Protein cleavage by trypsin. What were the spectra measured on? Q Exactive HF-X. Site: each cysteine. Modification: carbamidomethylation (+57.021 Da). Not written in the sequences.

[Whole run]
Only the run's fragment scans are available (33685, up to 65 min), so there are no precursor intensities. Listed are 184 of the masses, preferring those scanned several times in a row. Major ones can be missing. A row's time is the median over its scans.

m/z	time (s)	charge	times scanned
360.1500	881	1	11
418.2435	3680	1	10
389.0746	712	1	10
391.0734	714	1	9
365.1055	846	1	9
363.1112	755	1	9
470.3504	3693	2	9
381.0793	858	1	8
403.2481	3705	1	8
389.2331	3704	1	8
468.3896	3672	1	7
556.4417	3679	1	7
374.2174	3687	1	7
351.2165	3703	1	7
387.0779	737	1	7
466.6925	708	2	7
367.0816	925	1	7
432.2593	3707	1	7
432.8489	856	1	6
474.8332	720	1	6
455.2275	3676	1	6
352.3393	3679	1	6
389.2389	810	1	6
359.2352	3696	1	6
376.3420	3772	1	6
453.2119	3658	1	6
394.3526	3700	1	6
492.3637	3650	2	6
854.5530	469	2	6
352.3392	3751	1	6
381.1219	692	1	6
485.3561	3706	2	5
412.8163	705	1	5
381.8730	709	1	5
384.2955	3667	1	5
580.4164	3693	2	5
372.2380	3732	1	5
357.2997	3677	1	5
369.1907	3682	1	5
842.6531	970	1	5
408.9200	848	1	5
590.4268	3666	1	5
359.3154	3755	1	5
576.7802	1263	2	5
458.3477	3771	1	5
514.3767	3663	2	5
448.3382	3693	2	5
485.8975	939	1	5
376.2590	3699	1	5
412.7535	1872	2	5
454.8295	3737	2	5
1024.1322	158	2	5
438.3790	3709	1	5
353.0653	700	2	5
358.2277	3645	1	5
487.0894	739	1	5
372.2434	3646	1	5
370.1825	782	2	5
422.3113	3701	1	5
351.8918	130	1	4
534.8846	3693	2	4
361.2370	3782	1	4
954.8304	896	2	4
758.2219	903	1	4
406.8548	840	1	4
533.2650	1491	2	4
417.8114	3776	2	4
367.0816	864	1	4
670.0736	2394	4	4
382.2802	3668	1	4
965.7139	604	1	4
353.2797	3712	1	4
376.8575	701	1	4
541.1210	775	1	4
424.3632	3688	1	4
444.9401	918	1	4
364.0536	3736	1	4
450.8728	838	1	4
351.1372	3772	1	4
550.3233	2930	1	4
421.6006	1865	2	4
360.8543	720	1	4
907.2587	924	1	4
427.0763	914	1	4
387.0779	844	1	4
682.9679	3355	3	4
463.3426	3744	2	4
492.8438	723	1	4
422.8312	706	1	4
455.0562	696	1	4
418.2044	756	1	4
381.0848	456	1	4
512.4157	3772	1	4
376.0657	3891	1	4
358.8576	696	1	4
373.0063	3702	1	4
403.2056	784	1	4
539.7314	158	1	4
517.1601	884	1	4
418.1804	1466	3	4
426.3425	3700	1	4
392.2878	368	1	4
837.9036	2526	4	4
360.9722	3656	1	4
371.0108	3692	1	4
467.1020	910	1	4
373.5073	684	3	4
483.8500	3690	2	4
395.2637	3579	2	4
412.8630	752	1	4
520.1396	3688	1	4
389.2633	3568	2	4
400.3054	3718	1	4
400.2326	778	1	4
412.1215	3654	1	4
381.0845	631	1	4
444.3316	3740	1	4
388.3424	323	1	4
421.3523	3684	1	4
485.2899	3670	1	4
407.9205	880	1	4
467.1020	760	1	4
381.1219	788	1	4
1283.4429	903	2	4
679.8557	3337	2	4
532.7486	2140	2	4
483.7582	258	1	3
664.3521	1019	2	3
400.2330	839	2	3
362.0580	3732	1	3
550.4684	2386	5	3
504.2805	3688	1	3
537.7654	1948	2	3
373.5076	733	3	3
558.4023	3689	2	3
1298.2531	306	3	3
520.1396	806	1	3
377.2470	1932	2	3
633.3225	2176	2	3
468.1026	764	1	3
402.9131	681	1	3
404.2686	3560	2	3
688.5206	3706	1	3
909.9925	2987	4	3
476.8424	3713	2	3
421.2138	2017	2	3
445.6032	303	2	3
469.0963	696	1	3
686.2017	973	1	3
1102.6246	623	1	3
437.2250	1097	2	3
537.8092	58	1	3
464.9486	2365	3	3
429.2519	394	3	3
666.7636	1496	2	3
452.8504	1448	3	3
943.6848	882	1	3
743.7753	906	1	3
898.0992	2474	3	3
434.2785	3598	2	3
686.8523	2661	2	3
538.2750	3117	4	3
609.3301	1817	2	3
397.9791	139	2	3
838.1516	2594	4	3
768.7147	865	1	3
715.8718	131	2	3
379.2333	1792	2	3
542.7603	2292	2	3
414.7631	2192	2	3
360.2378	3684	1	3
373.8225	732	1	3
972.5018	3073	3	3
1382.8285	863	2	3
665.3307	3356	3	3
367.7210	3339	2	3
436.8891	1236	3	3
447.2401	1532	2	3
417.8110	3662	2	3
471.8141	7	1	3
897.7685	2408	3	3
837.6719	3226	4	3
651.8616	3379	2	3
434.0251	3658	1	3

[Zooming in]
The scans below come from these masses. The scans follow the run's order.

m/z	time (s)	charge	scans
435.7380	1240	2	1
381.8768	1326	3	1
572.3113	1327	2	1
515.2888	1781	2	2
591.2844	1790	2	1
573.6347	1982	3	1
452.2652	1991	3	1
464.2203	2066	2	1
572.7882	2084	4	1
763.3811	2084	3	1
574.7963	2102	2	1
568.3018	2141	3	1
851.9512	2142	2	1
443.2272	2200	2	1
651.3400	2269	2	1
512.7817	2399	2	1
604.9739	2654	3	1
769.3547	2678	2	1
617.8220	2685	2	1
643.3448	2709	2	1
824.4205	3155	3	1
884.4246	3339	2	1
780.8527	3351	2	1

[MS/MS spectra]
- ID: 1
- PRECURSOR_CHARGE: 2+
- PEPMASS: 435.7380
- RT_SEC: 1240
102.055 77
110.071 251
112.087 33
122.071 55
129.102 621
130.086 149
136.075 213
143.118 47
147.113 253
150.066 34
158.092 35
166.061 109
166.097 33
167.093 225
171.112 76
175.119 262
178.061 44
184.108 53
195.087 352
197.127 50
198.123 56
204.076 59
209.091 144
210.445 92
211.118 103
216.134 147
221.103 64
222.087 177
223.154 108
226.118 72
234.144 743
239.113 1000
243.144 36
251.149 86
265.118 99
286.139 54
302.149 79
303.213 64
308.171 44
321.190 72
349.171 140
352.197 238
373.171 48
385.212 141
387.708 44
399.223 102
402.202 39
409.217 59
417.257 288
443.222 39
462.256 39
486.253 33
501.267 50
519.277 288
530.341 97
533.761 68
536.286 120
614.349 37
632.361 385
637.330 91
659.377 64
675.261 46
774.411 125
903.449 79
What each peak is: 147.113 [y1], 234.144 [y2], 349.171 [y3], 462.256 [y4], 519.277 [y5], 632.361 [y6], 385.212 [y7 2+], 239.113 [b2], 352.197 [b3], 409.217 [b4], 637.330 [b6], 129.102 [y1-H2O], 130.086 [y1-NH3], 216.134 [y2-H2O], 501.267 [y5-H2O], 614.349 [y6-H2O], 308.171 [y6-NH3 2+], 221.103 [b2-H2O], 211.118 [a2], 143.118 [IG-CO internal], 171.112 [IG internal], 223.154 [HI-CO internal], 251.149 [HI internal], 286.139 [GLD internal], 373.171 [GLDS internal], 399.223 [IGLD internal], 110.071 [immonium H]
Candidate sequences: {"THIGLDSK": "99%"}

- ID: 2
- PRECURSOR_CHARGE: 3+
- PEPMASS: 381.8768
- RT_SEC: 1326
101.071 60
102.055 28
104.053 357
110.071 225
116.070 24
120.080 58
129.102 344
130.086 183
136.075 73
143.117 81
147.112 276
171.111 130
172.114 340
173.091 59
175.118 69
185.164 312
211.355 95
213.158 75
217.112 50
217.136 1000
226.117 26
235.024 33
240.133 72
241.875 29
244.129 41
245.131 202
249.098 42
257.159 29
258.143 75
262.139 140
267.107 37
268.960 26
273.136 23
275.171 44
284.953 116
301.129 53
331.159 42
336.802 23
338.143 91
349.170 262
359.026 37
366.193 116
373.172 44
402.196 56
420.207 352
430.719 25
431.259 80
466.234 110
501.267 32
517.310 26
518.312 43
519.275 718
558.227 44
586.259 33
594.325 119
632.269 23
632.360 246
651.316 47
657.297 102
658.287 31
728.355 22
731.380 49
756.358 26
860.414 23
What each peak is: 147.112 [y1], 275.171 [y2], 431.259 [y4], 594.325 [y5], 731.380 [y6], 366.193 [y6 2+], 860.414 [y7], 430.719 [y7 2+], 466.234 [y8 2+], 213.158 [b2], 129.102 [y1-H2O], 130.086 [y1-NH3], 257.159 [y2-H2O], 258.143 [y2-NH3], 185.164 [a2], 338.143 [AEH internal], 101.071 [immonium Q], 102.055 [immonium E], 110.071 [immonium H], 136.075 [immonium Y]
Candidate sequences: {"LVAEHYGVQK": "99%"}

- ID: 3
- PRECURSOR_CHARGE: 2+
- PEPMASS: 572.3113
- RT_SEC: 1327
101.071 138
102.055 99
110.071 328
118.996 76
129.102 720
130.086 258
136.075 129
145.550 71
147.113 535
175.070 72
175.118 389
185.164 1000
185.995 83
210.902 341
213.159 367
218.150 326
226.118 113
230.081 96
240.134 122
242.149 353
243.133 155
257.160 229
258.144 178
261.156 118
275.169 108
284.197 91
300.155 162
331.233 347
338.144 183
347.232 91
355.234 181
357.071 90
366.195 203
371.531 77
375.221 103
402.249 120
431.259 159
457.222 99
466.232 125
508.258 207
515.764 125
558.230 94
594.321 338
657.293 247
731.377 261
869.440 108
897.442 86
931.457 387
The same neutral mass as scan 2, at another charge and at about the same time. The peaks in common include scan 2's b2, y1, y2, y4, y5, y6, y6 2+ and y8 2+.
What each peak is: 147.113 [y1], 275.169 [y2], 431.259 [y4], 594.321 [y5], 731.377 [y6], 366.195 [y6 2+], 931.457 [y8], 466.232 [y8 2+], 515.764 [y9 2+], 213.159 [b2], 284.197 [b3], 869.440 [b8], 129.102 [y1-H2O], 130.086 [y1-NH3], 257.160 [y2-H2O], 258.144 [y2-NH3], 457.222 [y8-H2O 2+], 185.164 [a2], 300.155 [VAE internal], 338.144 [AEH internal], 101.071 [immonium Q], 102.055 [immonium E], 110.071 [immonium H], 136.075 [immonium Y]
Candidate sequences: {"LVAEHYGVQK": "99%"}

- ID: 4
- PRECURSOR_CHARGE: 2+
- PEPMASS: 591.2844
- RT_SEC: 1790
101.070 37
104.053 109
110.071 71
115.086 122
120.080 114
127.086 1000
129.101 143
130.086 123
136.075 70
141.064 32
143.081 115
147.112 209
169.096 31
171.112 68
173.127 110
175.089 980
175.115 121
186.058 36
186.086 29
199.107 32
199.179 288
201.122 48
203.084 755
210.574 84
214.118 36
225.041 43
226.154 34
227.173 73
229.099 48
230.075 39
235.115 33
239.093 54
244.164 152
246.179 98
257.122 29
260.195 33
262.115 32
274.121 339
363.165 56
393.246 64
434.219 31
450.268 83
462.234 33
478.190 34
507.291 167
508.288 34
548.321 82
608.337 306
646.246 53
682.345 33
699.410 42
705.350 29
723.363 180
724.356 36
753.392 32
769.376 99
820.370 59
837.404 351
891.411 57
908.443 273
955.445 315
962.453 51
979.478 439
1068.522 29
What each peak is: 147.112 [y1], 246.179 [y2], 393.246 [y3], 450.268 [y4], 507.291 [y5], 608.337 [y6], 723.363 [y7], 837.404 [y8], 908.443 [y9], 979.478 [y10], 203.084 [b2], 274.121 [b3], 129.101 [y1-H2O], 130.086 [y1-NH3], 705.350 [y7-H2O], 891.411 [y9-NH3], 962.453 [y10-NH3], 175.089 [a2], 115.086 [AA-CO internal], 143.081 [AA internal], 186.086 [AN internal], 230.075 [ND internal], 257.122 [AAN internal], 262.115 [GGF internal], 363.165 [TGGF internal], 104.053 [immonium M], 120.080 [immonium F]
Candidate sequences: {"AMAANDTGGFVK": "99%"}
Another precursor seems to contribute: LIGESSGTVYR, charge 2, m/z 591.31; its peaks: 227.173 [b2], 682.345 [y6], 769.376 [y7], 955.445 [y9], 1068.522 [y10]

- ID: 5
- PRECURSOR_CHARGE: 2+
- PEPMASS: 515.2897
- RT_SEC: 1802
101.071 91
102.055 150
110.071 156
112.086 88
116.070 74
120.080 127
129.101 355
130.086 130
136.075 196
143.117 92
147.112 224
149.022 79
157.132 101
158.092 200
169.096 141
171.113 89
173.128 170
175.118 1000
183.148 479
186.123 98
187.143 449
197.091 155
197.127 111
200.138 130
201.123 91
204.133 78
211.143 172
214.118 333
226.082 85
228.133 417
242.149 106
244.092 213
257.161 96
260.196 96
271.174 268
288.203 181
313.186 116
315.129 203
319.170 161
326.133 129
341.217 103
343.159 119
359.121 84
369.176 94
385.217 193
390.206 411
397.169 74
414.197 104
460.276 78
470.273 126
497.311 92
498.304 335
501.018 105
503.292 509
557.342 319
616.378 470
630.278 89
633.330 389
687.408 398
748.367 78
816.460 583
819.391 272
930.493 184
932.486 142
What each peak is: 175.118 [y1], 319.170 [y3], 390.206 [y4], 503.292 [y5], 616.378 [y6], 687.408 [y7], 816.460 [y8], 930.493 [y9], 214.118 [b2], 343.159 [b3], 414.197 [b4], 158.092 [y1-NH3], 197.091 [b2-NH3], 326.133 [b3-NH3], 397.169 [b4-NH3], 186.123 [a2], 242.149 [LAG internal], 315.129 [NEA internal], 102.055 [immonium E], 112.086 [immonium R-NH3]
Candidate sequences: {"VNEALLAGSR": "99%"}

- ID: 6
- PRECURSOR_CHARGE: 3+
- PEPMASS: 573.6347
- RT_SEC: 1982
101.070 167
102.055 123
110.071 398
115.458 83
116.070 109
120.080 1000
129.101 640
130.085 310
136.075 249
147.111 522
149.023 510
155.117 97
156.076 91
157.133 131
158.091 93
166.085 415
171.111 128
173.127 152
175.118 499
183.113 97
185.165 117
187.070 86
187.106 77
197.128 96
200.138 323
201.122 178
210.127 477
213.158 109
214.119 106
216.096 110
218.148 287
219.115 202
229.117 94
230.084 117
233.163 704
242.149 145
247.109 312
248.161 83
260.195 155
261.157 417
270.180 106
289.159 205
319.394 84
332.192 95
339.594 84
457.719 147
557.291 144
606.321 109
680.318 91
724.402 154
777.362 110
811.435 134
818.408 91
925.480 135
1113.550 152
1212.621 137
What each peak is: 147.111 [y1], 218.148 [y2], 724.402 [y7], 811.435 [y8], 925.480 [y9], 1113.550 [y11], 1212.621 [y12], 261.157 [b2], 606.321 [b5], 129.101 [y1-H2O], 130.085 [y1-NH3], 200.138 [y2-H2O], 201.122 [y2-NH3], 233.163 [a2], 216.096 [SGA internal], 101.070 [immonium Q], 110.071 [immonium H], 120.080 [immonium F]
Candidate sequences: {"FLVM(ox)VSTNSGAQHIAK": "99%"}

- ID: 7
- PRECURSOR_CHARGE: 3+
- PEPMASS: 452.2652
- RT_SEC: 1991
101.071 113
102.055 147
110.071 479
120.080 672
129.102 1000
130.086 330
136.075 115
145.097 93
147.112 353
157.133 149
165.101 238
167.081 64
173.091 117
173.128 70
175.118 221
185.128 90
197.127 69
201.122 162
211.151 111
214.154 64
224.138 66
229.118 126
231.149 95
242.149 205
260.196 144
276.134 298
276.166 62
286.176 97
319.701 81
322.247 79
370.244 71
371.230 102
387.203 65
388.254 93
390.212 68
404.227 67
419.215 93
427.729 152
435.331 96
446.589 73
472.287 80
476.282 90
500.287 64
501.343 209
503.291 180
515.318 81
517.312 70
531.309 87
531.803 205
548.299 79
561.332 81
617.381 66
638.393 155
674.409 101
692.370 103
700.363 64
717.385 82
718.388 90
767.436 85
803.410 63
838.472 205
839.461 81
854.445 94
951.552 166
What each peak is: 147.112 [y1], 260.196 [y2], 388.254 [y3], 501.343 [y4], 638.393 [y5], 319.701 [y5 2+], 767.436 [y6], 838.472 [y7], 951.552 [y8], 476.282 [y8 2+], 276.166 [b2], 404.227 [b3], 517.312 [b4], 717.385 [b6], 854.445 [b7], 427.729 [b7 2+], 548.299 [b9 2+], 129.102 [y1-H2O], 130.086 [y1-NH3], 370.244 [y3-H2O], 371.230 [y3-NH3], 531.309 [y9-H2O 2+], 531.803 [y9-NH3 2+], 387.203 [b3-NH3], 500.287 [b4-NH3], 700.363 [b6-NH3], 419.215 [b7-NH3 2+], 446.589 [precursor-NH3 3+], 157.133 [LA-CO internal], 185.128 [LA internal], 214.154 [QL-CO internal], 242.149 [QL internal], 276.134 [FQ internal], 101.071 [immonium Q], 102.055 [immonium E], 110.071 [immonium H], 120.080 [immonium F]
Candidate sequences: {"KFQLAEHIQIK": "99%"}

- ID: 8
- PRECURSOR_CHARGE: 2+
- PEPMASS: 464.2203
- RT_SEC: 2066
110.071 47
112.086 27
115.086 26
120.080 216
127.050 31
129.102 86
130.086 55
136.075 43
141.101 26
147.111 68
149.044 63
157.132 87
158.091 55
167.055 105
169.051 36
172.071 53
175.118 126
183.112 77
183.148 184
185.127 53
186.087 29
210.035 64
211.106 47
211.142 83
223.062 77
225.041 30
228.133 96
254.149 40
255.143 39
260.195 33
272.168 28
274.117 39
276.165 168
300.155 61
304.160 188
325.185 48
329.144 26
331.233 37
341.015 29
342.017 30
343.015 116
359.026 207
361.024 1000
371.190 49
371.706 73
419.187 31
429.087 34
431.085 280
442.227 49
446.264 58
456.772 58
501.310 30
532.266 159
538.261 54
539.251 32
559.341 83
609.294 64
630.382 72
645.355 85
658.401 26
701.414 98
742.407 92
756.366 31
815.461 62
What each peak is: 175.118 [y1], 276.165 [y2], 538.261 [y4], 609.294 [y5], 756.366 [y6], 172.071 [b2], 158.091 [y1-NH3], 112.086 [immonium R-NH3], 120.080 [immonium F]
Candidate sequences: {"GNFAFDTR": "90%"}

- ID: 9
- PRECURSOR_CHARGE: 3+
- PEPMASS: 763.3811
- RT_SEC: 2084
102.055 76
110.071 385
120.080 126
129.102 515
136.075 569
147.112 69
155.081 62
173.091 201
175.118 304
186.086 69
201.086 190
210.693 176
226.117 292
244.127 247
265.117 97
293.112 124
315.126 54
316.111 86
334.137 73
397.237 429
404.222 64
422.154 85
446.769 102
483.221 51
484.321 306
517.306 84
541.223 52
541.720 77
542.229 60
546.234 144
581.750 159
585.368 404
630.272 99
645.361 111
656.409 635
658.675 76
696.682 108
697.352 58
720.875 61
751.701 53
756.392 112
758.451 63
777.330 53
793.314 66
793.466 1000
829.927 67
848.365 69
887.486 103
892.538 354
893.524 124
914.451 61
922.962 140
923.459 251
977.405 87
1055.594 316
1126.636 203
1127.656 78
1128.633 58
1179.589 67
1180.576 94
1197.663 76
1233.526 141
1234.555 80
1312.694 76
What each peak is: 175.118 [y1], 484.321 [y4], 585.368 [y5], 656.409 [y6], 793.466 [y7], 397.237 [y7 2+], 892.538 [y8], 446.769 [y8 2+], 1055.594 [y9], 1126.636 [y10], 1197.663 [y11], 720.875 [y13 2+], 756.392 [y14 2+], 829.927 [y15 2+], 922.962 [y17 2+], 696.682 [y19 3+], 201.086 [b2], 316.111 [b3], 630.272 [b6], 777.330 [b7], 848.365 [b8], 977.405 [b9], 546.234 [b10 2+], 581.750 [b11 2+], 1233.526 [b12], 914.451 [y17-NH3 2+], 483.221 [b5-H2O], 173.091 [a2], 186.086 [NA internal], 244.127 [DK internal], 315.126 [AEN internal], 334.137 [GEF internal], 102.055 [immonium E], 110.071 [immonium H], 120.080 [immonium F], 136.075 [immonium Y], 923.459 [y17 2+ isotope]
Candidate sequences: {"AEDKGEFAENAAYVHATPVIR": "99%"}

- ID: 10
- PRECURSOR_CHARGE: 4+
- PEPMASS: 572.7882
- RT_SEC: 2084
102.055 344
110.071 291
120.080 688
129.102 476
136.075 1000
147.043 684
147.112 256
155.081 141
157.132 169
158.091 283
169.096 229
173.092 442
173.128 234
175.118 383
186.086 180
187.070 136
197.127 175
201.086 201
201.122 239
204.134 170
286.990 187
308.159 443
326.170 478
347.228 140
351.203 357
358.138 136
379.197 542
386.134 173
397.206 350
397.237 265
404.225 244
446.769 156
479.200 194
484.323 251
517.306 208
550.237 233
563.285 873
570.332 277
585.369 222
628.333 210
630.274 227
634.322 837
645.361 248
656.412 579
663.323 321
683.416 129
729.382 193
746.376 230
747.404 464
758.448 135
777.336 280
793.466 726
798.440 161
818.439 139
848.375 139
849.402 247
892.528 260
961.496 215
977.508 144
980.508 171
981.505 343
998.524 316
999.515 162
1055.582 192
The same neutral mass as scan 9, at another charge and at about the same time. The peaks in common include scan 9's y1, y4, y5, y6, y7, y7 2+, y8 and y8 2+.
What each peak is: 175.118 [y1], 484.323 [y4], 585.369 [y5], 656.412 [y6], 793.466 [y7], 397.237 [y7 2+], 892.528 [y8], 446.769 [y8 2+], 201.086 [b2], 630.274 [b6], 777.336 [b7], 848.375 [b8], 158.091 [y1-NH3], 173.092 [a2], 102.055 [immonium E], 110.071 [immonium H], 120.080 [immonium F], 136.075 [immonium Y]
Candidate sequences: {"AEDKGEFAENAAYVHATPVIR": "99%"}

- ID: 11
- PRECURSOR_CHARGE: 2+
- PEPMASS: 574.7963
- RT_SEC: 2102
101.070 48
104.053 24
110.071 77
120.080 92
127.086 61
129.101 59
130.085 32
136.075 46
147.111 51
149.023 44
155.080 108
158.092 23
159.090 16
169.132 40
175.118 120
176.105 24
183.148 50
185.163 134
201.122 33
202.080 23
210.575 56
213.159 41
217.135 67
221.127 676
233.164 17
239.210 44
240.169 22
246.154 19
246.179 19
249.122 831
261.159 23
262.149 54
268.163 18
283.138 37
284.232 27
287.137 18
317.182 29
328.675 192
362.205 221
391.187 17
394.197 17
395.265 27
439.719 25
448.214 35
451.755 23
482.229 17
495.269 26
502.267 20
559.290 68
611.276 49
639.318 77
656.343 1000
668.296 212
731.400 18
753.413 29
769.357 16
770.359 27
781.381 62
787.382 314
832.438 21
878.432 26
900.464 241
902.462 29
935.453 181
What each peak is: 175.118 [y1], 246.154 [y2], 502.267 [y4], 559.290 [y5], 656.343 [y6], 328.675 [y6 2+], 787.382 [y7], 394.197 [y7 2+], 900.464 [y8], 249.122 [b2], 362.205 [b3], 158.092 [y1-NH3], 639.318 [y6-NH3], 770.359 [y7-NH3], 221.127 [a2], 127.086 [PG-CO internal], 155.080 [PG internal], 233.164 [FI-CO internal], 261.159 [FI internal], 283.138 [PGQ internal], 482.229 [PGQQA internal], 101.070 [immonium Q], 104.053 [immonium M], 120.080 [immonium F]
Candidate sequences: {"TFIMPGQQAR": "99%"}

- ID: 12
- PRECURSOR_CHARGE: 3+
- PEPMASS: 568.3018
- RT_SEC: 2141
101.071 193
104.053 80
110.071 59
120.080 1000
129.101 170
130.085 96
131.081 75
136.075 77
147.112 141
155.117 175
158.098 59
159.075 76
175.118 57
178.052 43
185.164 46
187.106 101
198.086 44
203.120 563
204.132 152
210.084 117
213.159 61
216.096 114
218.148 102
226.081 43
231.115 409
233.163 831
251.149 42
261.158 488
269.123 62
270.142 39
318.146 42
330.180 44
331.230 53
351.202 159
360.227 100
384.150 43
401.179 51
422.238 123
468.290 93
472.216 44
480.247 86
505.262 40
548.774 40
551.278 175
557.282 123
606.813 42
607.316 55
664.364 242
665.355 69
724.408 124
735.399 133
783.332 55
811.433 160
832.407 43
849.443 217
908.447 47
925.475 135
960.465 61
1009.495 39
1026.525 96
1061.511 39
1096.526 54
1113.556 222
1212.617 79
Relative to scan 6, this peptide measures about 16.00 Da lighter. Shared peaks include scan 6's b2, y1, y2, y7, y8, y9, y11 and y12.
What each peak is: 147.112 [y1], 218.148 [y2], 331.230 [y3], 468.290 [y4], 724.408 [y7], 811.433 [y8], 925.475 [y9], 1026.525 [y10], 1113.556 [y11], 557.282 [y11 2+], 1212.617 [y12], 606.813 [y12 2+], 261.158 [b2], 360.227 [b3], 129.101 [y1-H2O], 130.085 [y1-NH3], 908.447 [y9-NH3], 1009.495 [y10-NH3], 1096.526 [y11-NH3], 548.774 [y11-NH3 2+], 233.163 [a2], 185.164 [LV-CO internal], 187.106 [VS internal], 198.086 [TN-H2O internal], 203.120 [VM-CO internal], 213.159 [LV internal], 216.096 [TN internal], 231.115 [VM internal], 251.149 [HI internal], 318.146 [MVS internal], 330.180 [VMV internal], 101.071 [immonium Q], 104.053 [immonium M], 110.071 [immonium H], 120.080 [immonium F], 607.316 [y12 2+ isotope]
Candidate sequences: {"FLVMVSTNSGAQHIAK": "99%"}
Another precursor seems to contribute: ASQNALEAFGK, charge 2, m/z 568.29; its peaks: 159.075 [b2], 204.132 [y2], 351.202 [y3], 422.238 [y4], 551.278 [y5], 664.364 [y6], 735.399 [y7], 849.443 [y8]

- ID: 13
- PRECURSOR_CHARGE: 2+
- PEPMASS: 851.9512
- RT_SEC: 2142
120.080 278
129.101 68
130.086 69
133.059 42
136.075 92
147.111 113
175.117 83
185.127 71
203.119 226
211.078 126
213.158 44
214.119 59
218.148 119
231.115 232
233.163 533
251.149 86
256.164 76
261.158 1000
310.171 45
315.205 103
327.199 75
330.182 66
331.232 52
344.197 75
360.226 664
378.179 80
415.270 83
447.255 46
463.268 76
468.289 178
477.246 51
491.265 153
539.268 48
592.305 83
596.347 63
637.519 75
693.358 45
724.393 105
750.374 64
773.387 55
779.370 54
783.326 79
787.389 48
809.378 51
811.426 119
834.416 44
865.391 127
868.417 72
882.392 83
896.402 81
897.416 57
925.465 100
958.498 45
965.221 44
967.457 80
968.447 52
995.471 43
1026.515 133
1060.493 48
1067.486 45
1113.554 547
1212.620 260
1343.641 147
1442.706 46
Same neutral mass as scan 12, in a different charge state and at about the same time. The peaks in common include scan 12's y1, y2, y3, y4, y8, y10, y11 and y12.
What each peak is: 147.111 [y1], 218.148 [y2], 331.232 [y3], 468.289 [y4], 596.347 [y5], 811.426 [y8], 1026.515 [y10], 1113.554 [y11], 1212.620 [y12], 261.158 [b2], 360.226 [b3], 491.265 [b4], 129.101 [y1-H2O], 130.086 [y1-NH3], 233.163 [a2], 463.268 [a4], 185.127 [IA internal], 203.119 [VM-CO internal], 213.158 [LV internal], 231.115 [VM internal], 251.149 [HI internal], 330.182 [VMV internal], 344.197 [LVM internal], 120.080 [immonium F]
Candidate sequences: {"FLVMVSTNSGAQHIAK": "99%"}

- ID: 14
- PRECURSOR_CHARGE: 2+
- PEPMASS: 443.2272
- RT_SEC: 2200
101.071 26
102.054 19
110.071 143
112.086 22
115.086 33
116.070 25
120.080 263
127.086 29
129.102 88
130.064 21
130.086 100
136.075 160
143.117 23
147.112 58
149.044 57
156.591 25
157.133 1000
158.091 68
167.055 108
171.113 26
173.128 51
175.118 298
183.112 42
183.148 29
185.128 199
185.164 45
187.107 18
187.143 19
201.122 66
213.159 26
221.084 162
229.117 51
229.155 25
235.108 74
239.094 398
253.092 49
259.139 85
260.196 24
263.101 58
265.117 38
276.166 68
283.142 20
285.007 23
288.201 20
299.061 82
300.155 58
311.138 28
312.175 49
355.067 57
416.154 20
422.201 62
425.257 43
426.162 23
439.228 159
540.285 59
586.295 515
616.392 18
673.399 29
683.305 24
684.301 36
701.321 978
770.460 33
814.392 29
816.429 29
What each peak is: 175.118 [y1], 276.166 [y2], 439.228 [y3], 586.295 [y4], 701.321 [y5], 185.128 [b2], 300.155 [b3], 158.091 [y1-NH3], 259.139 [y2-NH3], 422.201 [y3-NH3], 683.305 [y5-H2O], 684.301 [y5-NH3], 157.133 [a2], 201.122 [LD-CO internal], 229.117 [LD internal], 235.108 [DF-CO internal], 263.101 [DF internal], 265.117 [YT internal], 283.142 [FY-CO internal], 311.138 [FY internal], 426.162 [DFY internal], 112.086 [immonium R-NH3], 120.080 [immonium F], 136.075 [immonium Y]
Candidate sequences: {"ALDFYTR": "99%"}

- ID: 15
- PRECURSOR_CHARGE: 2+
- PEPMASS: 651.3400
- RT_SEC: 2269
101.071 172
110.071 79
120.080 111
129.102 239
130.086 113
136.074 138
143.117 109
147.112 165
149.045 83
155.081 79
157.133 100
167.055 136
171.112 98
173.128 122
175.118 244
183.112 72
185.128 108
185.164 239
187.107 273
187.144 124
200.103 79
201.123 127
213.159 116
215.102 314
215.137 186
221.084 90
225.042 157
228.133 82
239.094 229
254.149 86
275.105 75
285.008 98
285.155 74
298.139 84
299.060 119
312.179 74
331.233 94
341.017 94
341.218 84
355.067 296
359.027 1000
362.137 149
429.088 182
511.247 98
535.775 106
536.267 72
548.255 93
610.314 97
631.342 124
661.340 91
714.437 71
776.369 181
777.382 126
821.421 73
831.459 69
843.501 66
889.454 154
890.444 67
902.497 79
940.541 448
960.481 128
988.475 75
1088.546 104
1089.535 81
What each peak is: 147.112 [y1], 331.233 [y3], 940.541 [y9], 215.102 [b2], 362.137 [b3], 129.102 [y1-H2O], 130.086 [y1-NH3], 201.123 [y2-NH3], 535.775 [y10-NH3 2+], 298.139 [b3-CH4SO], 187.107 [a2], 285.155 [VNA internal], 511.247 [PEVNA internal], 610.314 [PEVNAV internal]
Candidate sequences: {"DVM(ox)PEVNAVLAK": "99%"}

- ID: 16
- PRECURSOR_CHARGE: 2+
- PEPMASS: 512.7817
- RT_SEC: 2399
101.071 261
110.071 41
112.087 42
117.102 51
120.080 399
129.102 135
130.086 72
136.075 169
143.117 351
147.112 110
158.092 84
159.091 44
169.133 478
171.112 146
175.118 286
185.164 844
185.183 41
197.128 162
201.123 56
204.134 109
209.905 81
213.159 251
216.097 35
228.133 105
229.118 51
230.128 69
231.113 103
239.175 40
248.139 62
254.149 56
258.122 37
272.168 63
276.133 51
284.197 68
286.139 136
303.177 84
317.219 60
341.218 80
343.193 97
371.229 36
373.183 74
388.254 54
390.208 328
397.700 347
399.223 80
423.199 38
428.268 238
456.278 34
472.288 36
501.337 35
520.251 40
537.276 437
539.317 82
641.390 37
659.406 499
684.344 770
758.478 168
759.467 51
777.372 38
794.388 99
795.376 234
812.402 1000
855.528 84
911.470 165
What each peak is: 175.118 [y1], 303.177 [y2], 390.208 [y3], 537.276 [y4], 684.344 [y5], 812.402 [y6], 911.470 [y7], 213.159 [b2], 341.218 [b3], 158.092 [y1-NH3], 373.183 [y3-NH3], 520.251 [y4-NH3], 794.388 [y6-H2O], 795.376 [y6-NH3], 397.700 [y6-H2O 2+], 185.164 [a2], 216.097 [SQ internal], 228.133 [VQ internal], 248.139 [QF-CO internal], 276.133 [QF internal], 423.199 [QFF internal], 101.071 [immonium Q], 112.087 [immonium R-NH3], 120.080 [immonium F]
Candidate sequences: {"IVQFFSQR": "99%"}

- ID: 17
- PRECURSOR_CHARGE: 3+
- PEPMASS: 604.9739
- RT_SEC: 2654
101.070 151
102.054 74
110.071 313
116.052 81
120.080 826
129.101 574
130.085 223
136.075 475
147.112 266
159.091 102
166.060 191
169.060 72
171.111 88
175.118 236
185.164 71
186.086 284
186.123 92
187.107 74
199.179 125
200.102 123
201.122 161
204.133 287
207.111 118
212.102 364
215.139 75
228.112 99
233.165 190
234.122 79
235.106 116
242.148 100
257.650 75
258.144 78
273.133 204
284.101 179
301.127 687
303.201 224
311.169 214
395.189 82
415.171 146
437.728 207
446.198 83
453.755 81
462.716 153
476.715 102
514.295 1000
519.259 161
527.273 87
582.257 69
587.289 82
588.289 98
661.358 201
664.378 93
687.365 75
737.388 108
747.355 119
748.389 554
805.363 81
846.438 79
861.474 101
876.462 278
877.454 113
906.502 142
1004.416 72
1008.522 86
What each peak is: 147.112 [y1], 204.133 [y2], 303.201 [y3], 514.295 [y5], 257.650 [y5 2+], 661.358 [y6], 748.389 [y7], 861.474 [y8], 301.127 [b2], 415.171 [b3], 805.363 [b6], 476.715 [b7 2+], 129.101 [y1-H2O], 130.085 [y1-NH3], 186.123 [y2-H2O], 187.107 [y2-NH3], 273.133 [a2], 201.122 [IS internal], 207.111 [SF-CO internal], 212.102 [PN internal], 235.106 [SF internal], 311.169 [PNV internal], 446.198 [SFPN internal], 110.071 [immonium H], 120.080 [immonium F], 136.075 [immonium Y]
Candidate sequences: {"YHNFKDFISFPNVGK": "99%"}

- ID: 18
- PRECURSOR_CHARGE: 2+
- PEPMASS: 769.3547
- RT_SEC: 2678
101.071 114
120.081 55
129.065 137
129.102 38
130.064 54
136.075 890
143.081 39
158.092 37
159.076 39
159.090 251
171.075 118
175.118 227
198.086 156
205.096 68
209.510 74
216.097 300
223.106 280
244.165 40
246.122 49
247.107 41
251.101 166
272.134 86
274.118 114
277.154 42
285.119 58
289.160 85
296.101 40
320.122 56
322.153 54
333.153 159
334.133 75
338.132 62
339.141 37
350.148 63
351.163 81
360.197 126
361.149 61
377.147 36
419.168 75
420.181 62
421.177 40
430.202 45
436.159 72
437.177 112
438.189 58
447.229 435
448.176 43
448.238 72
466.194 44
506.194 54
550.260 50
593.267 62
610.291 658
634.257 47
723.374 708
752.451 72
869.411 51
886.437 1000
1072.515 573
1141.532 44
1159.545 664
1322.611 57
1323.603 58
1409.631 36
What each peak is: 175.118 [y1], 289.160 [y2], 360.197 [y3], 447.229 [y4], 610.291 [y5], 723.374 [y6], 886.437 [y7], 1072.515 [y8], 1159.545 [y9], 1322.611 [y10], 1409.631 [y11], 129.065 [b2], 216.097 [b3], 466.194 [b5], 158.092 [y1-NH3], 272.134 [y2-NH3], 430.202 [y4-NH3], 593.267 [y5-NH3], 869.411 [y7-NH3], 1141.532 [y9-H2O], 198.086 [b3-H2O], 361.149 [b4-H2O], 448.176 [b5-H2O], 634.257 [b6-H2O], 101.071 [a2], 159.076 [AS internal], 223.106 [SY-CO internal], 246.122 [SW-CO internal], 251.101 [SY internal], 274.118 [SW internal], 277.154 [YL internal], 320.122 [SYS-H2O internal], 322.153 [WY-CO internal], 338.132 [SYS internal], 350.148 [WY internal], 419.168 [YSW-H2O internal], 437.177 [YSW internal], 550.260 [SWYL internal], 136.075 [immonium Y], 159.090 [immonium W], 1323.603 [y10 isotope]
Candidate sequences: {"GASYSWYLYSANR": "99%"}

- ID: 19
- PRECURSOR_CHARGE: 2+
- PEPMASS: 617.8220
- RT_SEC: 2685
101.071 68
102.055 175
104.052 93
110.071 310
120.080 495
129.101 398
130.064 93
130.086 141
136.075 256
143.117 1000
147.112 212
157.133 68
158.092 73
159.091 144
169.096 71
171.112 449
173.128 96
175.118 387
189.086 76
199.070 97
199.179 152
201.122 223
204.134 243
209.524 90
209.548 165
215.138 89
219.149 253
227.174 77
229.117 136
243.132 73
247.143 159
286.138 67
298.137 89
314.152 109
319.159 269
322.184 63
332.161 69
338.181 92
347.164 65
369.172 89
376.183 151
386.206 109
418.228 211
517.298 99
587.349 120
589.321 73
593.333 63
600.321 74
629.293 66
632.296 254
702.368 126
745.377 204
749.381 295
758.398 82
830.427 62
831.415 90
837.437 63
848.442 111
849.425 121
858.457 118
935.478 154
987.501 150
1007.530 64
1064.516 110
What each peak is: 147.112 [y1], 204.134 [y2], 319.159 [y3], 418.228 [y4], 517.298 [y5], 749.381 [y7], 848.442 [y8], 935.478 [y9], 1064.516 [y10], 171.112 [b2], 129.101 [y1-H2O], 130.086 [y1-NH3], 830.427 [y8-H2O], 831.415 [y8-NH3], 369.172 [b4-H2O], 143.117 [a2], 314.152 [VMT-H2O internal], 332.161 [VMT internal], 102.055 [immonium E], 104.052 [immonium M]
Candidate sequences: {"GIESVMTVVDGK": "99%"}

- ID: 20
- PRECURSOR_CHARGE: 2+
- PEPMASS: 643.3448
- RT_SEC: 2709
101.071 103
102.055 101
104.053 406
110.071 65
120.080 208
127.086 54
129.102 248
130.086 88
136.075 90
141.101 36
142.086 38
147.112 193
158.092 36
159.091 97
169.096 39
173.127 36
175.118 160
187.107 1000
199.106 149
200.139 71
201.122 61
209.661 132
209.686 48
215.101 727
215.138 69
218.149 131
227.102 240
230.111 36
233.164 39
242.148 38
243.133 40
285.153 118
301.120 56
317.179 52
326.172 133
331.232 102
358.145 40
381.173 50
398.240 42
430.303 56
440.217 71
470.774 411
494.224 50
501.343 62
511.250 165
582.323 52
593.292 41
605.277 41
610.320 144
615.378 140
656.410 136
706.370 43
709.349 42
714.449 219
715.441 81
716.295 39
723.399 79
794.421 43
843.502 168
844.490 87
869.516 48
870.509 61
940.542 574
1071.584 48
Against scan 15, this peptide measures about 15.99 Da lighter. Recurring here: that scan's b2, y1, y3 and y9.
What each peak is: 147.112 [y1], 218.149 [y2], 331.232 [y3], 430.303 [y4], 615.378 [y6], 714.449 [y7], 940.542 [y9], 470.774 [y9 2+], 1071.584 [y10], 215.101 [b2], 129.102 [y1-H2O], 130.086 [y1-NH3], 200.139 [y2-H2O], 201.122 [y2-NH3], 187.107 [a2], 199.106 [PE-CO internal], 227.102 [PE internal], 285.153 [VNA internal], 326.172 [PEV internal], 398.240 [NAVL internal], 511.250 [PEVNA internal], 610.320 [PEVNAV internal], 102.055 [immonium E], 104.053 [immonium M]
Candidate sequences: {"DVMPEVNAVLAK": "99%"}

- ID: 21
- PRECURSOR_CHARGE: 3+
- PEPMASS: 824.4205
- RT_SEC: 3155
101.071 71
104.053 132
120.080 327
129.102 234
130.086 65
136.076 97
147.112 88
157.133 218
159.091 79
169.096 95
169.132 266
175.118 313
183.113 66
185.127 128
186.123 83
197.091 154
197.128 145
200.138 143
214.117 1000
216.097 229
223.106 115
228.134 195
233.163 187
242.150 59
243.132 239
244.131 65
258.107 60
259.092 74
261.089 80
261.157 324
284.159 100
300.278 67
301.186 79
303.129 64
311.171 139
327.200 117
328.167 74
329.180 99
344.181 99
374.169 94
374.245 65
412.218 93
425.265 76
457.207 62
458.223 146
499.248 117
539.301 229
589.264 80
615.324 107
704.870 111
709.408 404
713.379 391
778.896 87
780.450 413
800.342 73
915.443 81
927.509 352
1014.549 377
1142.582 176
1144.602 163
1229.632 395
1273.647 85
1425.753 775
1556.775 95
What each peak is: 175.118 [y1], 425.265 [y3], 539.301 [y4], 709.408 [y6], 780.450 [y7], 927.509 [y8], 1014.549 [y9], 1142.582 [y10], 1229.632 [y11], 615.324 [y11 2+], 1425.753 [y13], 713.379 [y13 2+], 1556.775 [y14], 778.896 [y14 2+], 214.117 [b2], 327.200 [b3], 915.443 [b8], 704.870 [y13-NH3 2+], 197.091 [b2-NH3], 186.123 [a2], 169.132 [PV-CO internal], 197.128 [PV internal], 200.138 [NI-CO internal], 216.097 [NT internal], 228.134 [NI internal], 242.150 [AGL internal], 243.132 [LE internal], 261.089 [EM internal], 284.159 [PVS internal], 303.129 [SQS internal], 311.171 [INT-H2O internal], 328.167 [MPV internal], 329.180 [INT internal], 344.181 [TLE internal], 374.169 [LEM internal], 412.218 [PVSQ internal], 458.223 [NTLE internal], 499.248 [PVSQS internal], 101.071 [immonium Q], 104.053 [immonium M], 120.080 [immonium F]
Candidate sequences: {"VNINTLEMMPVSQSFAGLNIHR": "99%"}

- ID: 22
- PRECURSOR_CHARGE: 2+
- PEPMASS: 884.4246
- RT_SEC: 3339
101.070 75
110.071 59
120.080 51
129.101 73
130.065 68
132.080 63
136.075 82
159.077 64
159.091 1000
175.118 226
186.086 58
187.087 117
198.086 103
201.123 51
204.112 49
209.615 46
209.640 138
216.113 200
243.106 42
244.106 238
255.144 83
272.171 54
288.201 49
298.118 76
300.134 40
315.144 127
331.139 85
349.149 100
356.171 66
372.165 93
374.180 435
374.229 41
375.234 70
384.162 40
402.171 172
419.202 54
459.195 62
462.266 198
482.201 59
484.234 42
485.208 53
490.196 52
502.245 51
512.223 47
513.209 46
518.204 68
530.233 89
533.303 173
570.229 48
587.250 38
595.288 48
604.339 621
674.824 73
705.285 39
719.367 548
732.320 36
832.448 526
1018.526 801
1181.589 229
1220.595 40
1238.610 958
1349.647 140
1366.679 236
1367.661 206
What each peak is: 175.118 [y1], 288.201 [y2], 375.234 [y3], 462.266 [y4], 533.303 [y5], 604.339 [y6], 719.367 [y7], 832.448 [y8], 1018.526 [y9], 1181.589 [y10], 1238.610 [y11], 1366.679 [y12], 159.077 [b2], 402.171 [b4], 530.233 [b5], 587.250 [b6], 1220.595 [y11-H2O], 1349.647 [y12-NH3], 674.824 [y12-H2O 2+], 198.086 [b3-H2O], 384.162 [b4-H2O], 512.223 [b5-H2O], 513.209 [b5-NH3], 570.229 [b6-NH3], 374.180 [a4], 186.086 [QG internal], 201.123 [SL internal], 216.113 [GW-CO internal], 244.106 [GW internal], 315.144 [WQ internal], 331.139 [SGW internal], 349.149 [QGY internal], 372.165 [GWQ internal], 459.195 [SGWQ internal], 101.070 [immonium Q], 136.075 [immonium Y], 159.091 [immonium W]
Candidate sequences: {"ASGWQGYWIDAASSLR": "99%"}

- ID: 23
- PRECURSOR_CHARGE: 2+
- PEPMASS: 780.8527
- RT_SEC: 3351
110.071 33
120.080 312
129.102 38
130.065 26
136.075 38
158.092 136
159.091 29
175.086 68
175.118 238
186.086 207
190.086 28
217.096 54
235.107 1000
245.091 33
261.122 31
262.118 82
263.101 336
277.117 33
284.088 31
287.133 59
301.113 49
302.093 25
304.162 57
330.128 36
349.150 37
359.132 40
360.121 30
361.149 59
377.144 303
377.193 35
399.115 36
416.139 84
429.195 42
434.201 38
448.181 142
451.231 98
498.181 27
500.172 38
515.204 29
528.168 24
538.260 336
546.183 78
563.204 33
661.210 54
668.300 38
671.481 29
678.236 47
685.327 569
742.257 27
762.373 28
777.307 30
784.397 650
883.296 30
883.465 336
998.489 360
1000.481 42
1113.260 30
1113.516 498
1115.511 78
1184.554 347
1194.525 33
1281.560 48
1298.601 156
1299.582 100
What each peak is: 175.118 [y1], 304.162 [y2], 451.231 [y3], 538.260 [y4], 685.327 [y5], 784.397 [y6], 883.465 [y7], 998.489 [y8], 1113.516 [y9], 1184.554 [y10], 1298.601 [y11], 263.101 [b2], 377.144 [b3], 448.181 [b4], 563.204 [b5], 678.236 [b6], 777.307 [b7], 158.092 [y1-NH3], 287.133 [y2-NH3], 434.201 [y3-NH3], 668.300 [y5-NH3], 1281.560 [y11-NH3], 245.091 [b2-H2O], 359.132 [b3-H2O], 360.121 [b3-NH3], 546.183 [b5-NH3], 661.210 [b6-NH3], 235.107 [a2], 349.150 [a3], 186.086 [NA internal], 262.118 [FN internal], 277.117 [FE internal], 301.113 [NAD internal], 330.128 [DDV internal], 416.139 [NADD internal], 429.195 [DDVV internal], 120.080 [immonium F]
Candidate sequences: {"DFNADDVVFSFER": "99%"}

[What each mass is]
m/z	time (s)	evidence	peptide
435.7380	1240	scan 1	THIGLDSK
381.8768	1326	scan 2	LVAEHYGVQK
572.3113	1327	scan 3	LVAEHYGVQK
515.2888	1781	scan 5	VNEALLAGSR
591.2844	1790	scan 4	AMAANDTGGFVK
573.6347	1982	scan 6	FLVM(ox)VSTNSGAQHIAK
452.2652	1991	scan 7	KFQLAEHIQIK
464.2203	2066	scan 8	GNFAFDTR
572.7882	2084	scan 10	AEDKGEFAENAAYVHATPVIR
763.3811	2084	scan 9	AEDKGEFAENAAYVHATPVIR
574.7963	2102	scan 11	TFIMPGQQAR
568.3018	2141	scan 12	FLVMVSTNSGAQHIAK
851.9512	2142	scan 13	FLVMVSTNSGAQHIAK
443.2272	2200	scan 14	ALDFYTR
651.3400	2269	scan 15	DVM(ox)PEVNAVLAK
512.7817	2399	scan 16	IVQFFSQR
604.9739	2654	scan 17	YHNFKDFISFPNVGK
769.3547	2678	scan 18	GASYSWYLYSANR
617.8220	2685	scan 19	GIESVMTVVDGK
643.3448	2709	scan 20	DVMPEVNAVLAK
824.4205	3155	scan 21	VNINTLEMMPVSQSFAGLNIHR
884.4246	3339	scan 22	ASGWQGYWIDAASSLR
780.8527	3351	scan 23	DFNADDVVFSFER